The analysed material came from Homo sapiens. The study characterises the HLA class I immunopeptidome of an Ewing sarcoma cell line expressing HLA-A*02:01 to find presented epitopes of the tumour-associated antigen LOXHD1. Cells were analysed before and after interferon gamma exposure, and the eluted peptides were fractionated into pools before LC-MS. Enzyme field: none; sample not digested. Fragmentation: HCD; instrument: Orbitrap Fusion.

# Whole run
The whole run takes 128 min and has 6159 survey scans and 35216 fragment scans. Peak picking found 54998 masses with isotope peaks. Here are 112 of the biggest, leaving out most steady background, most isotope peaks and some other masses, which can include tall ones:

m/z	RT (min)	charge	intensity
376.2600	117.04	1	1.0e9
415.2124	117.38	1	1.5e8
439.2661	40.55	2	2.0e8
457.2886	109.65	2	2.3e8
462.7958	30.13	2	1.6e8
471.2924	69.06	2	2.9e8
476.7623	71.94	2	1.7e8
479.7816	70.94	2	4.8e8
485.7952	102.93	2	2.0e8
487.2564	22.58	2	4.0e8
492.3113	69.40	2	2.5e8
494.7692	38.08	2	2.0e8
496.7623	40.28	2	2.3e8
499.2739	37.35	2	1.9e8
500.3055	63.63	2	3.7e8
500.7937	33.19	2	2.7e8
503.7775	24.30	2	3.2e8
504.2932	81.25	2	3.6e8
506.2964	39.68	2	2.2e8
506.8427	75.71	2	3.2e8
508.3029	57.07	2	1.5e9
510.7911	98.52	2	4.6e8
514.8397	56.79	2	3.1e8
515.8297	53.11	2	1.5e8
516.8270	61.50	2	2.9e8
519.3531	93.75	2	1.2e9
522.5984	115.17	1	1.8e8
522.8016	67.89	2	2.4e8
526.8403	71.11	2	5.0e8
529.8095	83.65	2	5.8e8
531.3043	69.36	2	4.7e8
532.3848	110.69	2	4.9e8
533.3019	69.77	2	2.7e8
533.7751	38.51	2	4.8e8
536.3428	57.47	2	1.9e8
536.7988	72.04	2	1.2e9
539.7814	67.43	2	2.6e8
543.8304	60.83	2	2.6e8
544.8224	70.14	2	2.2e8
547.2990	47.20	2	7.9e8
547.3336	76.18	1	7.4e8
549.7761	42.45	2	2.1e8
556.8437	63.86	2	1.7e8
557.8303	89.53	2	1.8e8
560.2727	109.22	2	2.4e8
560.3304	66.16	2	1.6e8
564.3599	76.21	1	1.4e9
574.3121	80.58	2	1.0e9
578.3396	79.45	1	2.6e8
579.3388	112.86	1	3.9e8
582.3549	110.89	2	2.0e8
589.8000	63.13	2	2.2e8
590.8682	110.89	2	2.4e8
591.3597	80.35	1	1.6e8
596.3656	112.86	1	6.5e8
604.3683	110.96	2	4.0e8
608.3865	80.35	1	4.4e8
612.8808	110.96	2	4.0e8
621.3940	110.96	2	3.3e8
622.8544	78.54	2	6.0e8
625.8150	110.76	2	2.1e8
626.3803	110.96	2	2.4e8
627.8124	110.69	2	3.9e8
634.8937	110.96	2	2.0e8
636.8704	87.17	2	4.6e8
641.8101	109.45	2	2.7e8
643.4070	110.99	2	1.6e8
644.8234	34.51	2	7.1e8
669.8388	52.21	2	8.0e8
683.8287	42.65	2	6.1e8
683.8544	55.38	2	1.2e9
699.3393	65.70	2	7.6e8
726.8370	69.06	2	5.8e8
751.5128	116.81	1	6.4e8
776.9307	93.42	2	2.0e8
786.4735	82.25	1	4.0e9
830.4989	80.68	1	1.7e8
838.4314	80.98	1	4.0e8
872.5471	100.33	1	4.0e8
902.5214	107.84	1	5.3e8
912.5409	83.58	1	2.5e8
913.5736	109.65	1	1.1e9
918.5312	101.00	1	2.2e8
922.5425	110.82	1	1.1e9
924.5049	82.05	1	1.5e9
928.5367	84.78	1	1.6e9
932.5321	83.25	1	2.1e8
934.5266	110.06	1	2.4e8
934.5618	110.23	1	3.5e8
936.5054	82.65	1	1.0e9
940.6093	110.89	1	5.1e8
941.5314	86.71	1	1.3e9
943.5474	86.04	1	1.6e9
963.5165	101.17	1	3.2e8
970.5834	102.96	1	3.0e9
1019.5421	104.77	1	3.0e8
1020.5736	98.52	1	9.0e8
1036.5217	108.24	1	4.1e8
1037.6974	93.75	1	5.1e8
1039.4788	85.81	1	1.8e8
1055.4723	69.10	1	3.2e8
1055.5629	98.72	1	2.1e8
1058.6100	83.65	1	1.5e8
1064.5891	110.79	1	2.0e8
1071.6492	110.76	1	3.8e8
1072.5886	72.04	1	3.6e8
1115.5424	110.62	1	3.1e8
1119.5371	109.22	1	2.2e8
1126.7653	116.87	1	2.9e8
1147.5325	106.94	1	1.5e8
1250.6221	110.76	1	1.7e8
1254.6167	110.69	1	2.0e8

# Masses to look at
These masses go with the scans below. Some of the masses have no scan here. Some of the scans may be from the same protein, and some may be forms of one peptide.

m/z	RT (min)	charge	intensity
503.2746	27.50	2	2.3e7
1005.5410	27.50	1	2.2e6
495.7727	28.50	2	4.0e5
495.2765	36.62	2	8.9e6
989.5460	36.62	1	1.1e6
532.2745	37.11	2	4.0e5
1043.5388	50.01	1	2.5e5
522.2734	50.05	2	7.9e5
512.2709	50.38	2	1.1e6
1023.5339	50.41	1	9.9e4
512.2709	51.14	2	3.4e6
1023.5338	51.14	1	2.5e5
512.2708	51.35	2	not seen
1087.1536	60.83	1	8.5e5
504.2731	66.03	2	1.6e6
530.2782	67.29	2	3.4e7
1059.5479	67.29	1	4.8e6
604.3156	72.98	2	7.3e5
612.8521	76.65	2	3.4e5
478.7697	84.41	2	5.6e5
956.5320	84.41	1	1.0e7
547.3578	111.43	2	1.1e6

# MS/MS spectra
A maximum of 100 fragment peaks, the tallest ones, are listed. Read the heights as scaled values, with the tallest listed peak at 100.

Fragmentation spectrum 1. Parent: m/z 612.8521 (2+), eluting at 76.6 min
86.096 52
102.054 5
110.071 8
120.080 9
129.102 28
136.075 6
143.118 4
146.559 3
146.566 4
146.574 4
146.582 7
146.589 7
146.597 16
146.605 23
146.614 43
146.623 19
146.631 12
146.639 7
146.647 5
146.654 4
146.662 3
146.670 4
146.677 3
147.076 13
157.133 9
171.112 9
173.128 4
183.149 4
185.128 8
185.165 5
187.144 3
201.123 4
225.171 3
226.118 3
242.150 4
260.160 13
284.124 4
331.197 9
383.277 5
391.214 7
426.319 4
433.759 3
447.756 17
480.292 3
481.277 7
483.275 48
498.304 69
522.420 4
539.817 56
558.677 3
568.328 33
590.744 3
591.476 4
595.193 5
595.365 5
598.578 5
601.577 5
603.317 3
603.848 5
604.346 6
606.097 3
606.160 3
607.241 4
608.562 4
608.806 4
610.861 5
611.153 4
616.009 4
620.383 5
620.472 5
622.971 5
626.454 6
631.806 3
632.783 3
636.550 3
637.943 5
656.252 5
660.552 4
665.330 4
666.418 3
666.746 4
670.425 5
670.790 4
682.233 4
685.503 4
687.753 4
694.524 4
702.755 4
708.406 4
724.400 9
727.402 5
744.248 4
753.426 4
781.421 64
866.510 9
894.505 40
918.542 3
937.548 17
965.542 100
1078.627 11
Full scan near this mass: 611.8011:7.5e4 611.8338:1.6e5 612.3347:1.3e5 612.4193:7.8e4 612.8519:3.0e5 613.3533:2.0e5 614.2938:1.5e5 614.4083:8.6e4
Annotated peaks: 147.076 y2, 260.160 y3, 331.197 y4, 727.402 y8, 383.277 b3, 498.304 b4, 724.400 b6, 781.421 b7, 391.214 b7^2+, 894.505 b8, 447.756 b8^2+, 965.542 b9, 483.275 b9^2+, 1078.627 b10, 539.817 b10^2+, 568.328 b11^2+, 242.150 y3-18, 480.292 b4-18, 481.277 b4-17, 753.426 a7, 866.510 a8, 937.548 a9, 603.848 precursor-18^2+, 143.118 int. GL-28, 157.133 int. LA-28, 171.112 int. GL, 185.128 int. LA, 284.124 int. PEG, 86.096 L/I immonium, 102.054 E immonium, 604.346 precursor-18^2+ isotope
Suggested sequence: RILDPEGLALGA
Confidence: 0.99
From: pre-rRNA 2'-O-ribose RNA methyltransferase FTSJ3 (FTSJ3, Q8IY81)

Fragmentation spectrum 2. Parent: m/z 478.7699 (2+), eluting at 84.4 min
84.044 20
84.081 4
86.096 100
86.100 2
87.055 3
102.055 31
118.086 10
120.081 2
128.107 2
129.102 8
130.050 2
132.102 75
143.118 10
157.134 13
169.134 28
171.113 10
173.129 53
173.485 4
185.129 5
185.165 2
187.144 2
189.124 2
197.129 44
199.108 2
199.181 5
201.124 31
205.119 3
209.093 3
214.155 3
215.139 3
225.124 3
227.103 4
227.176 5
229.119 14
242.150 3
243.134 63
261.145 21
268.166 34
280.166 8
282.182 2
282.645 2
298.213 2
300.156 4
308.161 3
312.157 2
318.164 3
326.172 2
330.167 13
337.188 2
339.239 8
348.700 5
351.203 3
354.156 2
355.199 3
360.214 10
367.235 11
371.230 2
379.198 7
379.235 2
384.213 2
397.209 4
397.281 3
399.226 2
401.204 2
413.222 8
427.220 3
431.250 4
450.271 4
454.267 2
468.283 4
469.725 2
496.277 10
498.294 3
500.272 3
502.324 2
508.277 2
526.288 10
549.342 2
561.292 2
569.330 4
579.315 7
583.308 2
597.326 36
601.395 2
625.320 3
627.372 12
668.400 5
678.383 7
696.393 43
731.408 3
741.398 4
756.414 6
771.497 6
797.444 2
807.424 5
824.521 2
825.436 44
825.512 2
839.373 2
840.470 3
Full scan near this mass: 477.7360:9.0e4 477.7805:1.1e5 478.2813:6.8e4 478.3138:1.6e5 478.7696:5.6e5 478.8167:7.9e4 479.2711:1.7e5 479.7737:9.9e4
Annotated peaks: 132.102 y1, 261.145 y2, 360.214 y3, 431.250 y4, 627.372 y6, 756.414 y7, 201.124 b2, 330.167 b3, 427.220 b4, 526.288 b5, 597.326 b6, 696.393 b7, 825.436 b8, 243.134 y2-18, 312.157 b3-18, 508.277 b5-18, 579.315 b6-18, 678.383 b7-18, 807.424 b8-18, 173.129 a2, 399.226 a4, 498.294 a5, 569.330 a6, 668.400 a7, 797.444 a8, 143.118 int. VA-28, 169.134 int. PV-28, 171.113 int. VA, 197.129 int. PV, 199.108 int. EP-28, 209.093 int. EP-18, 227.103 int. EP, 229.119 int. VE, 268.166 int. PVA, 300.156 int. AVE, 308.161 int. EPV-18, 326.172 int. EPV, 367.235 int. PVAV, 397.209 int. EPVA, 496.277 int. PVAVE, 84.044 E-18 immonium, 86.096 L/I immonium, 102.055 E immonium
Suggested sequence: SLEPVAVEL
Confidence: 0.99
From: Phosphoglycerate kinase 1 (PGK1, P00558)
Further peaks fit a co-eluting peptide: ALGLVKELL (2+), giving 185.129 b2, 242.150 b3, 502.324 y4, 601.395 y5, 771.497 y7, 824.521 b8

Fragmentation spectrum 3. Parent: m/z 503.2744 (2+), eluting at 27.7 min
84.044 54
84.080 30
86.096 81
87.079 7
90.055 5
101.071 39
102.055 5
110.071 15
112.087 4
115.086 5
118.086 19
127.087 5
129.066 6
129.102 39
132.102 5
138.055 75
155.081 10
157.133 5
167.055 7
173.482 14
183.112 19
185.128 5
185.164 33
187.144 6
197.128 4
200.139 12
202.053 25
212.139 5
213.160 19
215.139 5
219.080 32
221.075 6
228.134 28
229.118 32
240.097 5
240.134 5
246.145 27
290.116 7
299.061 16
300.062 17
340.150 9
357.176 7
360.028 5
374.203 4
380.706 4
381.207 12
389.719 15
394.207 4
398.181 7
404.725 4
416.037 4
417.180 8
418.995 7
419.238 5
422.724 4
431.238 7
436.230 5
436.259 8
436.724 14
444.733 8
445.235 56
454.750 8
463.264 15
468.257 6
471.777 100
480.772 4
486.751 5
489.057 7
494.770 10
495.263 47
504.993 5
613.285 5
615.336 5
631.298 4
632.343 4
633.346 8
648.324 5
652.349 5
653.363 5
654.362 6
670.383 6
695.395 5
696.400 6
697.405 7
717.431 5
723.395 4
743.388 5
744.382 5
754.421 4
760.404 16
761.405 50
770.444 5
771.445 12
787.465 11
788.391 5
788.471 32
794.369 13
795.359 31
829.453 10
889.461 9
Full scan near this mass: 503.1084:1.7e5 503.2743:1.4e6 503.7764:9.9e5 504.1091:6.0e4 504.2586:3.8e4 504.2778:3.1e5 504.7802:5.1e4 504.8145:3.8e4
Annotated peaks: 118.086 y1, 246.145 y2, 374.203 y3, 787.465 y7, 219.080 b2, 290.116 b3, 632.343 b6, 760.404 b7, 380.706 b7^2+, 444.733 b8^2+, 228.134 y2-18, 229.118 y2-17, 357.176 y3-17, 770.444 y7-17, 155.081 b2-64, 696.400 b7-64, 84.044 Q-17 immonium, 84.080 K-17 immonium, 86.096 L/I immonium, 101.071 Q immonium
Suggested sequence: AM[+15.9949]AKTLQQV
Confidence: 0.99
From: Teashirt homolog 3 (TSHZ3, Q63HK5)

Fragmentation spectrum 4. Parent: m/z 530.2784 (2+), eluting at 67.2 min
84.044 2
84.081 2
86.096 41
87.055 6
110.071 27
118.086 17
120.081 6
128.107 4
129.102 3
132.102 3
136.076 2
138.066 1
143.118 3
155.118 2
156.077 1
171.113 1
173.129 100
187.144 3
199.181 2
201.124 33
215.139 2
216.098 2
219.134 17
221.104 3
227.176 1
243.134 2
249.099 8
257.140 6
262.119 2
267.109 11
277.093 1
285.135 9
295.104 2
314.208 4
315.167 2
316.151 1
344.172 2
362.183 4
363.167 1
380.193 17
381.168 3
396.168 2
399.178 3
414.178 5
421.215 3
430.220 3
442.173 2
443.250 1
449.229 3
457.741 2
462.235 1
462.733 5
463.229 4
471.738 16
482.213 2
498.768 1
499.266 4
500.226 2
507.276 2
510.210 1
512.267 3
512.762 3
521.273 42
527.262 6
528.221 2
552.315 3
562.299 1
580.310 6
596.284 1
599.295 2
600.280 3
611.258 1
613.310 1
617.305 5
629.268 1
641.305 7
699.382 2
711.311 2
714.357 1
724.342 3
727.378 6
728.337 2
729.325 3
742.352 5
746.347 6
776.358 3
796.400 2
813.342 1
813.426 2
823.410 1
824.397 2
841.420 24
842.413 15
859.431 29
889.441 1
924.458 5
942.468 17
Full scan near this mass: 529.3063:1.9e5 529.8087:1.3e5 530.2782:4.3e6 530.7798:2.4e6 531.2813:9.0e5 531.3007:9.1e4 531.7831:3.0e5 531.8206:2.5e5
Annotated peaks: 118.086 y1, 219.134 y2, 617.305 y5, 746.347 y6, 859.431 y7, 430.220 y7^2+, 201.124 b2, 314.208 b3, 443.250 b4, 580.310 b5, 727.378 b6, 841.420 b7, 421.215 b7^2+, 942.468 b8, 471.738 b8^2+, 315.167 y3-18, 316.151 y3-17, 462.235 y4-18, 599.295 y5-18, 600.280 y5-17, 728.337 y6-18, 729.325 y6-17, 842.413 y7-17, 562.299 b5-18, 823.410 b7-18, 824.397 b7-17, 924.458 b8-18, 462.733 b8-18^2+, 463.229 b8-17^2+, 173.129 a2, 552.315 a5, 699.382 a6, 813.426 a7, 521.273 precursor-18^2+, 199.181 int. LL-28, 215.139 int. LE-28, 216.098 int. NT, 227.176 int. LL, 243.134 int. LE, 249.099 int. EH-18, 257.140 int. HF-28, 262.119 int. FN, 267.109 int. EH, 285.135 int. HF, 362.183 int. LEH-18, 363.167 int. FNT, 380.193 int. LEH, 396.168 int. EHF-18, 399.178 int. HFN, 414.178 int. EHF, 500.226 int. HFNT, 527.262 int. LEHF, 528.221 int. EHFN, 84.044 E-18 immonium, 86.096 L/I immonium, 87.055 N immonium, 110.071 H immonium, 120.081 F immonium
Suggested sequence: SLLEHFNTV
Confidence: 0.99
From: Zinc finger transcription factor Trps1 (TRPS1, Q9UHF7)

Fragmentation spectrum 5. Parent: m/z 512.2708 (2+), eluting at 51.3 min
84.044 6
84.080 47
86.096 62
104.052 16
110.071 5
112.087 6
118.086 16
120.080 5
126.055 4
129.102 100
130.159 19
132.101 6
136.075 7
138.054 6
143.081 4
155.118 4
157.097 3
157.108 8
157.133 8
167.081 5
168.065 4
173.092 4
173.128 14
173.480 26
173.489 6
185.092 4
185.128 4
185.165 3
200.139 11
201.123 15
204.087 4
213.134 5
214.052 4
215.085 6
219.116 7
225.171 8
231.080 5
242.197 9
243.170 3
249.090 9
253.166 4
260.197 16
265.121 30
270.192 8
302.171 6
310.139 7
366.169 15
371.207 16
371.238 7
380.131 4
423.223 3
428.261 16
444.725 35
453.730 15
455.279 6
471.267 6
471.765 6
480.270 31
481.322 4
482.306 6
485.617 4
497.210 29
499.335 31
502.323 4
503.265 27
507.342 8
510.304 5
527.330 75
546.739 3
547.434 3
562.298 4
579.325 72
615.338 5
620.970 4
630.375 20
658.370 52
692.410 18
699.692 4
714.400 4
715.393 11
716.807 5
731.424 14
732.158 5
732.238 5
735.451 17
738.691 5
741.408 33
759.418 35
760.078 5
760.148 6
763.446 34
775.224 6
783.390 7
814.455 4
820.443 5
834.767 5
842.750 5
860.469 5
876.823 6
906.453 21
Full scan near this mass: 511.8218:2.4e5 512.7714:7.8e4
Annotated peaks: 118.086 y1, 265.121 y2, 366.169 y3, 497.210 y4, 371.238 b3, 428.261 b4, 527.330 b5, 658.370 b6, 759.418 b7, 906.453 b8, 453.730 b8^2+, 201.123 y2-64, 302.171 y3-64, 510.304 b5-17, 741.408 b7-18, 371.207 b7-18^2+, 444.725 b8-18^2+, 499.335 a5, 630.375 a6, 731.424 a7, 480.270 precursor-64^2+, 503.265 precursor-18^2+, 380.131 int. MTM[+15.9949], 86.096 L/I immonium, 104.052 M immonium, 112.087 R-17 immonium
Suggested sequence: RTIGVMTM[+15.9949]V
Confidence: 0.98
From: Bifunctional glutamate/proline--tRNA ligase (EPRS1, P07814)

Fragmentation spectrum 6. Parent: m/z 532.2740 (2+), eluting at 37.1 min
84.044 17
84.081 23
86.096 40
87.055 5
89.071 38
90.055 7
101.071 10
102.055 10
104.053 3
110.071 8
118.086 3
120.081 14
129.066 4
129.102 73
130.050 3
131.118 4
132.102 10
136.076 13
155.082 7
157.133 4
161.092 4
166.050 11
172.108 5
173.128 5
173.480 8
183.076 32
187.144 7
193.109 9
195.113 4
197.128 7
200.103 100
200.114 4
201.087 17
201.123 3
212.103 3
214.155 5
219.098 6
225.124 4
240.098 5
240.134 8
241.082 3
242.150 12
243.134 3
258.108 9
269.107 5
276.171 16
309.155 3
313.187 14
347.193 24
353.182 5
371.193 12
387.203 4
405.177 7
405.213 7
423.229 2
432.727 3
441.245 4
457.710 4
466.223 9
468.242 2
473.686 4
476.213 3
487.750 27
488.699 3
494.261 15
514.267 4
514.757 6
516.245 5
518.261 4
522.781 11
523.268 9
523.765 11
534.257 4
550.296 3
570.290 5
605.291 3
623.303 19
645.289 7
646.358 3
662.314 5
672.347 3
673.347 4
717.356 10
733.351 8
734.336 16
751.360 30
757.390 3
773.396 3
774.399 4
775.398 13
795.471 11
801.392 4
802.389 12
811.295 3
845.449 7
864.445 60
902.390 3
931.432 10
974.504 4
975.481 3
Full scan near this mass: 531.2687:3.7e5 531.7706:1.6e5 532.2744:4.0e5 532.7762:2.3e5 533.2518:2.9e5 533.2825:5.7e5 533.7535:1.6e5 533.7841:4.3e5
Annotated peaks: 90.055 y1, 219.098 y2, 347.193 y3, 494.261 y4, 623.303 y5, 751.360 y6, 864.445 y7, 432.727 y7^2+, 200.103 b2, 313.187 b3, 441.245 b4, 570.290 b5, 717.356 b6, 845.449 b7, 423.229 b7^2+, 487.750 b8^2+, 201.087 y2-18, 605.291 y5-18, 733.351 y6-18, 734.336 y6-17, 975.481 y8-17, 183.076 b2-17, 172.108 a2, 523.268 precursor-18^2+, 523.765 precursor-17^2+, 214.155 int. QI-28, 240.098 int. QE-18, 242.150 int. QI, 258.108 int. QE, 276.171 int. FK, 353.182 int. IQE-18, 371.193 int. IQE, 387.203 int. EFK-18, 405.177 int. QEF, 405.213 int. EFK, 518.261 int. IQEF, 534.257 int. EFKE, 84.044 E-18 immonium, 84.081 K-17 immonium, 86.096 L/I immonium, 101.071 Q immonium, 102.055 E immonium, 120.081 F immonium
Suggested sequence: AQIQEFKEA
Confidence: 0.99
From: Myosin regulatory light chain 2, atrial isoform (MYL7, Q01449)

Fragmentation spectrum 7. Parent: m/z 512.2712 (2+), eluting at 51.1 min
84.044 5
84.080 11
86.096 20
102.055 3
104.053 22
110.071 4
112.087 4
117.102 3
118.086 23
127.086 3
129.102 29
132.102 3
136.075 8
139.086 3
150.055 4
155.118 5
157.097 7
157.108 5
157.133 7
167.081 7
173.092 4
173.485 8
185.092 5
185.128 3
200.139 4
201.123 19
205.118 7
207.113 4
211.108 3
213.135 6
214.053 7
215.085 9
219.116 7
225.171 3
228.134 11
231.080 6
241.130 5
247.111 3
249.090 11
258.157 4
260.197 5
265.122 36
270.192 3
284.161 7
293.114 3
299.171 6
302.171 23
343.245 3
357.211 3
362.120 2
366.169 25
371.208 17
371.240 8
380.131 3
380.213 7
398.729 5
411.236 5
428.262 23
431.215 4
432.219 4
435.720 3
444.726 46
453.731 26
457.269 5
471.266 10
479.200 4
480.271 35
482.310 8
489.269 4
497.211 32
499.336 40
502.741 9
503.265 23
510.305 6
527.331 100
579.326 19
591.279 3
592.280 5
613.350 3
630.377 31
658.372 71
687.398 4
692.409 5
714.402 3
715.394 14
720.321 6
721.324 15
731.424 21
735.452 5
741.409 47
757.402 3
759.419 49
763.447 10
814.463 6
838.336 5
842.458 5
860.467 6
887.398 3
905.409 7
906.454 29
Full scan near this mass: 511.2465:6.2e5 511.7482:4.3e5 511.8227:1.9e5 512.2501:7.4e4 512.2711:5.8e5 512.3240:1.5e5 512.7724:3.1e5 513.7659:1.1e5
The same precursor as scan 5 and at about the same time. Recurring here: scan 5's b6, b7, b8, b8^2+, y1, y2, y3 and y4.
Annotated peaks: 118.086 y1, 265.122 y2, 366.169 y3, 497.211 y4, 258.157 b2, 371.240 b3, 428.262 b4, 527.331 b5, 658.372 b6, 759.419 b7, 380.213 b7^2+, 906.454 b8, 453.731 b8^2+, 201.123 y2-64, 247.111 y2-18, 479.200 y4-18, 241.130 b2-17, 411.236 b4-17, 510.305 b5-17, 741.409 b7-18, 371.208 b7-18^2+, 842.458 b8-64, 444.726 b8-18^2+, 343.245 a3, 499.336 a5, 630.377 a6, 731.424 a7, 480.271 precursor-64^2+, 503.265 precursor-18^2+, 129.102 int. GV-28, 157.097 int. GV, 231.080 int. TM[+15.9949]-18, 249.090 int. TM[+15.9949], 362.120 int. MTM[+15.9949]-18, 380.131 int. MTM[+15.9949], 86.096 L/I immonium, 104.053 M immonium, 112.087 R-17 immonium
Suggested sequence: RTIGVMTM[+15.9949]V
Confidence: 0.99
From: Bifunctional glutamate/proline--tRNA ligase (EPRS1, P07814)
Further peaks fit a co-eluting peptide: VQAYEEPSV (2+), giving 205.118 y2, 228.134 b2, 299.171 b3, 302.171 y3, 431.215 y4, 591.279 b5, 720.321 b6

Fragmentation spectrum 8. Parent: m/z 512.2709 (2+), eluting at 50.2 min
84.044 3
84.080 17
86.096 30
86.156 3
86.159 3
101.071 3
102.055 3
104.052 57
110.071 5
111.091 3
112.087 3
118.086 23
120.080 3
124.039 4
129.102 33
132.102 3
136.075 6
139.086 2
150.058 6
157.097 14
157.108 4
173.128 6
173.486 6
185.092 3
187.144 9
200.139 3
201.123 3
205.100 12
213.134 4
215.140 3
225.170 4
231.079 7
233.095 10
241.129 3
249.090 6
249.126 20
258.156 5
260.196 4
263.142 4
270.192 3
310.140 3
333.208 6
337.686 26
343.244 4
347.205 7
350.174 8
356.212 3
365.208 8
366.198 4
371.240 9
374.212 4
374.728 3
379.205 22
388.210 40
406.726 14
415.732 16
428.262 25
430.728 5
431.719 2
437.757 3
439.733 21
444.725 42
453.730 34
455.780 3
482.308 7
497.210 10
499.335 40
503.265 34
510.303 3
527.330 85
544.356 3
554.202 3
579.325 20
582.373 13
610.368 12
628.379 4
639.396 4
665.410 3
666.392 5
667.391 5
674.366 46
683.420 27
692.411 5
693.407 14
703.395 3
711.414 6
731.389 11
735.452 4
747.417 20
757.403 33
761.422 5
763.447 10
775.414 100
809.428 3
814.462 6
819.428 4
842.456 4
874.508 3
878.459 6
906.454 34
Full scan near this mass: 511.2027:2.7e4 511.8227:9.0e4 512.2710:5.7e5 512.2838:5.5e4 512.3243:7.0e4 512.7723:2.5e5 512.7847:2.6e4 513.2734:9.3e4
Same precursor as scan 5. A modification may sit on another residue here, which would move the fragments between the two sites. Shared peaks include that scan's b3, b4, b5, b8, b8^2+, y1 and y4.
Annotated peaks: 118.086 y1, 249.126 y2, 350.174 y3, 497.210 y4, 258.156 b2, 371.240 b3, 428.262 b4, 527.330 b5, 674.366 b6, 337.686 b6^2+, 775.414 b7, 388.210 b7^2+, 906.454 b8, 453.730 b8^2+, 241.129 b2-17, 510.303 b5-17, 610.368 b6-64, 711.414 b7-64, 757.403 b7-18, 379.205 b7-18^2+, 842.456 b8-64, 444.725 b8-18^2+, 343.244 a3, 499.335 a5, 747.417 a7, 878.459 a8, 503.265 precursor-18^2+, 129.102 int. GV-28, 157.097 int. GV, 187.144 int. TI-28, 205.100 int. TM-28, 215.140 int. TI, 231.079 int. M[+15.9949]T-18, 233.095 int. TM, 249.090 int. M[+15.9949]T, 86.096 L/I immonium, 104.052 M immonium, 112.087 R-17 immonium
Suggested sequence: RTIGVM[+15.9949]TMV
Confidence: 0.99
From: Bifunctional glutamate/proline--tRNA ligase (EPRS1, P07814)

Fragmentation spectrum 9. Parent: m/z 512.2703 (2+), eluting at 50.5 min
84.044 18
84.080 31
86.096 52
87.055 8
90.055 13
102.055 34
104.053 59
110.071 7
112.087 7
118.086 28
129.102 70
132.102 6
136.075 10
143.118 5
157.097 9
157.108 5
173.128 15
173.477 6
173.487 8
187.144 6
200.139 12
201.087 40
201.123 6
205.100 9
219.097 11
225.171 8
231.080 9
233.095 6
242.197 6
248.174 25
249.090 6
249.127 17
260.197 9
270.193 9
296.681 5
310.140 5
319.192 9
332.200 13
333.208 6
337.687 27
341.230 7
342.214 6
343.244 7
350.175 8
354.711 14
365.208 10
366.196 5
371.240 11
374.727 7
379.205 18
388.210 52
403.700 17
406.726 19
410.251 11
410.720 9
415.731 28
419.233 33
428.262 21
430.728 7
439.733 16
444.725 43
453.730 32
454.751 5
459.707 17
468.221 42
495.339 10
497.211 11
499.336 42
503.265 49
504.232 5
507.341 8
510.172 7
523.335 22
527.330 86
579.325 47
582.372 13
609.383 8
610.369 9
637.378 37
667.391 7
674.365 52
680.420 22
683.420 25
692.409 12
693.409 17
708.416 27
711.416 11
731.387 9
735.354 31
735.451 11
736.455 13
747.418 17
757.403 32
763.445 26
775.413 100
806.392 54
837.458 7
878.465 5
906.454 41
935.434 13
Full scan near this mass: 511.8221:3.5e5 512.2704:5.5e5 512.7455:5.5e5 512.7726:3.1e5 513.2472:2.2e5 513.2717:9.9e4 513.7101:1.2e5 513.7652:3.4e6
Same precursor as scan 5. A modification may sit on another residue here, which would move the fragments between the two sites. Shared peaks include that scan's b3, b4, b5, b8, b8^2+, y1 and y4.
Annotated peaks: 118.086 y1, 249.127 y2, 350.175 y3, 497.211 y4, 371.240 b3, 428.262 b4, 527.330 b5, 674.365 b6, 337.687 b6^2+, 775.413 b7, 388.210 b7^2+, 906.454 b8, 453.730 b8^2+, 410.251 b4-18, 610.369 b6-64, 711.416 b7-64, 757.403 b7-18, 379.205 b7-18^2+, 444.725 b8-18^2+, 343.244 a3, 499.336 a5, 747.418 a7, 878.465 a8, 503.265 precursor-18^2+, 86.096 L/I immonium, 104.053 M immonium, 112.087 R-17 immonium
Suggested sequence: RTIGVM[+15.9949]TMV
Confidence: 0.98
From: Bifunctional glutamate/proline--tRNA ligase (EPRS1, P07814)

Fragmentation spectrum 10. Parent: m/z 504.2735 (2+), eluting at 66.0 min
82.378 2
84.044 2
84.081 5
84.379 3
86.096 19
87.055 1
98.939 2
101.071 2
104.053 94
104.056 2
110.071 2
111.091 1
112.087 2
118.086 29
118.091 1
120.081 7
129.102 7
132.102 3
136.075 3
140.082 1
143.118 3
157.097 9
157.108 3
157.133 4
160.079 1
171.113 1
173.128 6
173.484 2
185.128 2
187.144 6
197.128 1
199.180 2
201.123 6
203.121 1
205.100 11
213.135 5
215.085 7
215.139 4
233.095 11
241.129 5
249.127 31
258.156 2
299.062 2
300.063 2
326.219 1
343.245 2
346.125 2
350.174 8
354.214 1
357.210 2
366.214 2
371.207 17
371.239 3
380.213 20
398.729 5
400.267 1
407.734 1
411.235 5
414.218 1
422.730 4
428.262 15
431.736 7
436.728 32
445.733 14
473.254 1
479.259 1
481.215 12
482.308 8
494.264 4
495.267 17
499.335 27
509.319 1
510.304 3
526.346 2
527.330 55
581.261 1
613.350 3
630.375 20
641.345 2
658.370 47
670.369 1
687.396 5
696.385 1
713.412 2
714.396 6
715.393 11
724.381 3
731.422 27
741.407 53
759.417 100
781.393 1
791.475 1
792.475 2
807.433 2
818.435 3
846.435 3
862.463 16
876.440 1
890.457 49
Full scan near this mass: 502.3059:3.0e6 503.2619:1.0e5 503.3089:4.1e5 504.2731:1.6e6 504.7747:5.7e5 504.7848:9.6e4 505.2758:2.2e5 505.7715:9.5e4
Relative to scan 9, the neutral mass is about 15.99 Da lighter. Shared peaks include scan 9's b3, b4, b5, y1, y2 and y3. Moved by the same mass, divided by the ion's charge: scan 9's b6 to 658.370, b7 to 759.417, b7^2+ to 380.213, b8 to 890.457, b8^2+ to 445.733.
Annotated peaks: 118.086 y1, 249.127 y2, 350.174 y3, 481.215 y4, 258.156 b2, 371.239 b3, 428.262 b4, 527.330 b5, 658.370 b6, 759.417 b7, 380.213 b7^2+, 890.457 b8, 445.733 b8^2+, 241.129 b2-17, 354.214 b3-17, 411.235 b4-17, 509.319 b5-18, 510.304 b5-17, 641.345 b6-17, 741.407 b7-18, 371.207 b7-18^2+, 436.728 b8-18^2+, 343.245 a3, 400.267 a4, 499.335 a5, 630.375 a6, 731.422 a7, 862.463 a8, 495.267 precursor-18^2+, 129.102 int. GV-28, 143.118 int. IG-28, 157.097 int. GV, 171.113 int. IG, 187.144 int. TI-28, 197.128 int. TI-18, 205.100 int. MT-28, 215.085 int. MT-18, 215.139 int. TI, 233.095 int. MT, 86.096 L/I immonium, 104.053 M immonium, 112.087 R-17 immonium
Suggested sequence: RTIGVMTMV
Confidence: 0.99
From: Bifunctional glutamate/proline--tRNA ligase (EPRS1, P07814)

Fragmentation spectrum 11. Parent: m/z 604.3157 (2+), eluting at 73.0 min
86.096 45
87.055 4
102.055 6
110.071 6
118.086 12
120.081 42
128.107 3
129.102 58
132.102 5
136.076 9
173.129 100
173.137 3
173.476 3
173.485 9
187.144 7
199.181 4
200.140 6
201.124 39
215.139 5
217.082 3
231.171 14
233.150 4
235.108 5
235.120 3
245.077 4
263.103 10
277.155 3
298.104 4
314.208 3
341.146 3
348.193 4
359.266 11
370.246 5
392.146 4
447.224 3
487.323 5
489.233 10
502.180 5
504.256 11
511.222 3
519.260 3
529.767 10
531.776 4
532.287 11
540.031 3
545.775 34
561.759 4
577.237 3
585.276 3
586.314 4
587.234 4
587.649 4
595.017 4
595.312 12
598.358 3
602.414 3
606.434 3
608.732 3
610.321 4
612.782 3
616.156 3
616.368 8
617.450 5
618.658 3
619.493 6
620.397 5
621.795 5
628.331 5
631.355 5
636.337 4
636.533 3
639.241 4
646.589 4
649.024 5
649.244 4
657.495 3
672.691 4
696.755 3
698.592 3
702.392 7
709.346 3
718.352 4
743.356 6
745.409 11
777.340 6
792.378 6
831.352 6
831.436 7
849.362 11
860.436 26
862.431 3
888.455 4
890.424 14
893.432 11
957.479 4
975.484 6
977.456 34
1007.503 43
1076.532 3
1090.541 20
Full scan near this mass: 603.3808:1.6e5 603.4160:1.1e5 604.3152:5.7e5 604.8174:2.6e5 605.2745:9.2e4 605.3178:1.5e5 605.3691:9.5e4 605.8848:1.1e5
Annotated peaks: 118.086 y1, 231.171 y2, 359.266 y3, 487.323 y5, 616.368 y6, 745.409 y7, 860.436 y8, 1007.503 y9, 504.256 y9^2+, 201.124 b2, 348.193 b3, 849.362 b8, 977.456 b9, 489.233 b9^2+, 1090.541 b10, 545.775 b10^2+, 598.358 y6-18, 831.352 b8-18, 173.129 a2, 595.312 precursor-18^2+, 200.140 int. AK, 217.082 int. DE-28, 235.108 int. FD-28, 245.077 int. DE, 263.103 int. FD, 370.246 int. GAKI, 392.146 int. FDE, 86.096 L/I immonium, 102.055 E immonium, 120.081 F immonium
Suggested sequence: SLFDEEGAKIV
Confidence: 0.99
From: Phosphoglycerate kinase 1 (PGK1, P00558) (or a close relative)

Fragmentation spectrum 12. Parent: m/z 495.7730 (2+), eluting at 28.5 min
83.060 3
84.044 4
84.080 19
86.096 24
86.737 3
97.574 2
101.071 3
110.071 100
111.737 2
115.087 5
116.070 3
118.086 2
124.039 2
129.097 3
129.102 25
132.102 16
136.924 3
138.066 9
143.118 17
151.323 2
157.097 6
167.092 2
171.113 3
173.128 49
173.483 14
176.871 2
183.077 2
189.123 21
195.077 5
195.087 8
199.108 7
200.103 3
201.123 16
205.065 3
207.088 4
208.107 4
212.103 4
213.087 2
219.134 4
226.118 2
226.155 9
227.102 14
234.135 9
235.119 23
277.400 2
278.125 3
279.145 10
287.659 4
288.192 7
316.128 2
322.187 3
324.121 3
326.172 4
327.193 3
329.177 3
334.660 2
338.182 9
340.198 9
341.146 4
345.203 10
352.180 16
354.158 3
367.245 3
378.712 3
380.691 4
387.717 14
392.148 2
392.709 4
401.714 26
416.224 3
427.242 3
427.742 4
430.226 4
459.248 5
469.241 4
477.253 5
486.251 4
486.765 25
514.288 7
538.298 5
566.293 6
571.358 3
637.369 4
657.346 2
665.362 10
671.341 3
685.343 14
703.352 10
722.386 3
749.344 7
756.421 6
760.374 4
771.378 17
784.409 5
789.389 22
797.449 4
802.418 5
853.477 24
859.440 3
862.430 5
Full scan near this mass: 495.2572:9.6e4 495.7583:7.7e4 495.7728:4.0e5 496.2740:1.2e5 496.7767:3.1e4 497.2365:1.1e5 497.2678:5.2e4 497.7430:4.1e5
Annotated peaks: 132.102 y1, 189.123 y2, 288.192 y3, 514.288 y5, 756.421 y7, 378.712 y7^2+, 853.477 y8, 427.242 y8^2+, 235.119 b2, 477.253 b4, 287.659 b5^2+, 703.352 b6, 352.180 b6^2+, 802.418 b7, 401.714 b7^2+, 859.440 b8, 430.226 b8^2+, 171.113 y2-18, 345.203 b3-18, 459.248 b4-18, 279.145 b5-17^2+, 685.343 b6-18, 784.409 b7-18, 392.709 b7-18^2+, 486.765 precursor-18^2+, 129.102 int. VG-28, 157.097 int. VG, 199.108 int. PE-28, 212.103 int. NP, 226.155 int. PK, 227.102 int. PE, 326.172 int. PEV, 340.198 int. PKN, 341.146 int. NPE, 469.241 int. KNPE, 566.293 int. PKNPE, 665.362 int. PKNPEV, 84.044 E-18 immonium, 84.080 K-17 immonium, 86.096 L/I immonium, 110.071 H immonium, 427.742 y8^2+ isotope
Suggested sequence: HPKNPEVGL
Confidence: 0.99
From: Bifunctional glutamate/proline--tRNA ligase (EPRS1, P07814)

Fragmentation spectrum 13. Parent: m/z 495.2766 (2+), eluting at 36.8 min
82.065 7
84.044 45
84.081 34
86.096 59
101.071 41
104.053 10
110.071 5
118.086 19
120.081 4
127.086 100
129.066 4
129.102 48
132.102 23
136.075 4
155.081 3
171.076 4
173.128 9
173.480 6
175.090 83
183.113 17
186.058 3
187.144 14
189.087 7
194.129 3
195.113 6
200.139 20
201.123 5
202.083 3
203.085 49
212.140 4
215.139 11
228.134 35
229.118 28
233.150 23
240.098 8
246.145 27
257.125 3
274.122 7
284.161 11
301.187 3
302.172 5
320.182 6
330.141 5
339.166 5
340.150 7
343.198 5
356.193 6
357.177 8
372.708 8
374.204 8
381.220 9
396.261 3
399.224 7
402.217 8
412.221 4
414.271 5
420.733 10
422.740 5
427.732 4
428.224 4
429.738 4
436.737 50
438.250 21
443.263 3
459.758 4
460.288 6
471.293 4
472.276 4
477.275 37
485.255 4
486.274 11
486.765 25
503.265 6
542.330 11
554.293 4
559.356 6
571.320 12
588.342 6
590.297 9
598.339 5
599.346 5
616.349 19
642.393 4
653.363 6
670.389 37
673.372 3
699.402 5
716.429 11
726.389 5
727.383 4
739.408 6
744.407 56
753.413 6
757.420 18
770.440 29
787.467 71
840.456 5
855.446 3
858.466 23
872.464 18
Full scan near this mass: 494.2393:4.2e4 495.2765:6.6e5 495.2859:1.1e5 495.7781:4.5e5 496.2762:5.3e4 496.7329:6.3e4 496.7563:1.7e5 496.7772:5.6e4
Relative to scan 3, this peptide measures about 16.00 Da lighter. Recurring here: scan 3's y1, y2, y3 and y7. Shifted by that mass, divided by the ion's charge: that scan's b2 to 203.085, b3 to 274.122, b6 to 616.349, b7 to 744.407, b7^2+ to 372.708.
Annotated peaks: 118.086 y1, 246.145 y2, 374.204 y3, 716.429 y6, 787.467 y7, 459.758 y8^2+, 203.085 b2, 274.122 b3, 402.217 b4, 503.265 b5, 616.349 b6, 744.407 b7, 372.708 b7^2+, 872.464 b8, 436.737 b8^2+, 228.134 y2-18, 229.118 y2-17, 356.193 y3-18, 357.177 y3-17, 699.402 y6-17, 770.440 y7-17, 485.255 b5-18, 598.339 b6-18, 727.383 b7-17, 855.446 b8-17, 427.732 b8-18^2+, 428.224 b8-17^2+, 175.090 a2, 486.274 precursor-18^2+, 486.765 precursor-17^2+, 187.144 int. TL-28, 200.139 int. AK, 215.139 int. TL, 257.125 int. QQ, 301.187 int. AKT, 343.198 int. TLQ, 414.271 int. AKTL, 471.293 int. KTLQ, 84.044 Q-17 immonium, 84.081 K-17 immonium, 86.096 L/I immonium, 101.071 Q immonium, 104.053 M immonium
Suggested sequence: AMAKTLQQV
Confidence: 0.99
From: Teashirt homolog 3 (TSHZ3, Q63HK5)
Further peaks fit a co-eluting peptide: KLSNQVSTI (2+), giving 132.102 y1, 233.150 y2, 320.182 y3, 443.263 b4, 571.320 b5, 670.389 b6, 757.420 b7, 858.466 b8

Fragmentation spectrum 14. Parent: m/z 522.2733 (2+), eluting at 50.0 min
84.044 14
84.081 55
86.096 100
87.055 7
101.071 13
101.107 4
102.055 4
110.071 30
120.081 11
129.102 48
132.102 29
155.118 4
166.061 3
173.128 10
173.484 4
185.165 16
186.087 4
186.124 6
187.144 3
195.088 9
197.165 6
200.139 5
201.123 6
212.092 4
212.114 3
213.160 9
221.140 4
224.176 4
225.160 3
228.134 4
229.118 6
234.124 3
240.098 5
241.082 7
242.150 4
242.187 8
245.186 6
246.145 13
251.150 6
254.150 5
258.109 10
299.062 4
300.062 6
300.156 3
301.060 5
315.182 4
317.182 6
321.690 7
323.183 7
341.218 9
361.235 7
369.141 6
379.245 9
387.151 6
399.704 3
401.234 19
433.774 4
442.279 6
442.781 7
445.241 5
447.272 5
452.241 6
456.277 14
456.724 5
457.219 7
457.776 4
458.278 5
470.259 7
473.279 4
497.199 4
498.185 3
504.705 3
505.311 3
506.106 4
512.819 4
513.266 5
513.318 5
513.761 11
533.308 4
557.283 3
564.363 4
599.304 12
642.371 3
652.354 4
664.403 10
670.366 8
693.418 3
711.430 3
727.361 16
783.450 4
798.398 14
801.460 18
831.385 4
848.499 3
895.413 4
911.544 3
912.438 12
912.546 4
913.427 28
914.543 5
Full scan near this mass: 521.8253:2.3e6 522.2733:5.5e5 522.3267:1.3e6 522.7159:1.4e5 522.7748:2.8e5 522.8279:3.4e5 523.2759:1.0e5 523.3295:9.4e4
Annotated peaks: 132.102 y1, 246.145 y2, 317.182 y3, 445.241 y4, 831.385 y7, 213.160 b2, 341.218 b3, 470.259 b4, 599.304 b5, 727.361 b6, 798.398 b7, 912.438 b8, 228.134 y2-18, 229.118 y2-17, 300.156 y3-17, 895.413 b8-17, 185.165 a2, 513.266 precursor-18^2+, 513.761 precursor-17^2+, 369.141 int. QEE-18, 387.151 int. QEE, 84.044 E-18 immonium, 86.096 L/I immonium, 87.055 N immonium, 101.071 Q immonium, 102.055 E immonium
Suggested sequence: VLQEEQANL
Confidence: 0.99
From: pre-rRNA 2'-O-ribose RNA methyltransferase FTSJ3 (FTSJ3, Q8IY81)
Further peaks fit a co-eluting peptide: KLHGKFSLI (2+), giving 242.187 b2, 245.186 y2, 379.245 b3, 564.363 b5, 664.403 y6, 711.430 b6, 801.460 y7, 911.544 b8, 914.543 y8

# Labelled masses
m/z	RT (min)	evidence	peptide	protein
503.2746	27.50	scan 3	AM[+15.9949]AKTLQQV	TSHZ3
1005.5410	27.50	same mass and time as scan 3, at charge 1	AM[+15.9949]AKTLQQV	TSHZ3
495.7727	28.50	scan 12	HPKNPEVGL	EPRS1
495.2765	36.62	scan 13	AMAKTLQQV	TSHZ3
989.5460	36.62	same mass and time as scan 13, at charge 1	AMAKTLQQV	TSHZ3
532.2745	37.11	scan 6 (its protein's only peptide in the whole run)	AQIQEFKEA	MYL7 (rests on one peptide)
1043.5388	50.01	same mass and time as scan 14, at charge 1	VLQEEQANL	FTSJ3
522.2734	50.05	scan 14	VLQEEQANL	FTSJ3
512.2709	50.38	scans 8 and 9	RTIGVM[+15.9949]TMV	EPRS1
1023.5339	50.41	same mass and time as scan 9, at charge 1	RTIGVM[+15.9949]TMV	EPRS1
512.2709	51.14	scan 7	RTIGVMTM[+15.9949]V	EPRS1
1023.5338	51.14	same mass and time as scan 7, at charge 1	RTIGVMTM[+15.9949]V	EPRS1
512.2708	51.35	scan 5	RTIGVMTM[+15.9949]V	EPRS1
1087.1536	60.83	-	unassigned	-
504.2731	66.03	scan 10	RTIGVMTMV	EPRS1
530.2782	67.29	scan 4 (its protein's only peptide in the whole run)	SLLEHFNTV	TRPS1 (rests on one peptide)
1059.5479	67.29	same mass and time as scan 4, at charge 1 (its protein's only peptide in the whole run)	SLLEHFNTV	TRPS1 (rests on one peptide)
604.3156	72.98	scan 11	SLFDEEGAKIV	PGK1 (or a close relative)
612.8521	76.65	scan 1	RILDPEGLALGA	FTSJ3
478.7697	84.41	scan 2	SLEPVAVEL	PGK1
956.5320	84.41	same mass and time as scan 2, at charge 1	SLEPVAVEL	PGK1
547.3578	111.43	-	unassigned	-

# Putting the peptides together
- Scans 1 and 14: 2 peptides of pre-rRNA 2'-O-ribose RNA methyltransferase FTSJ3 (FTSJ3, Q8IY81). These scans cover residues 520-528 and 661-672 of its 847 residues.
- Scans 2 and 11: 2 peptides of Phosphoglycerate kinase 1 (PGK1, P00558). These scans cover residues 77-85 and 256-266 of its 417 residues. 1 of the peptides could also come from a close relative.
- Scans 5, 7, 8, 9, 10 and 12: 2 peptides of Bifunctional glutamate/proline--tRNA ligase (EPRS1, P07814). These scans cover residues 533-541 and 1278-1286 of its 1512 residues.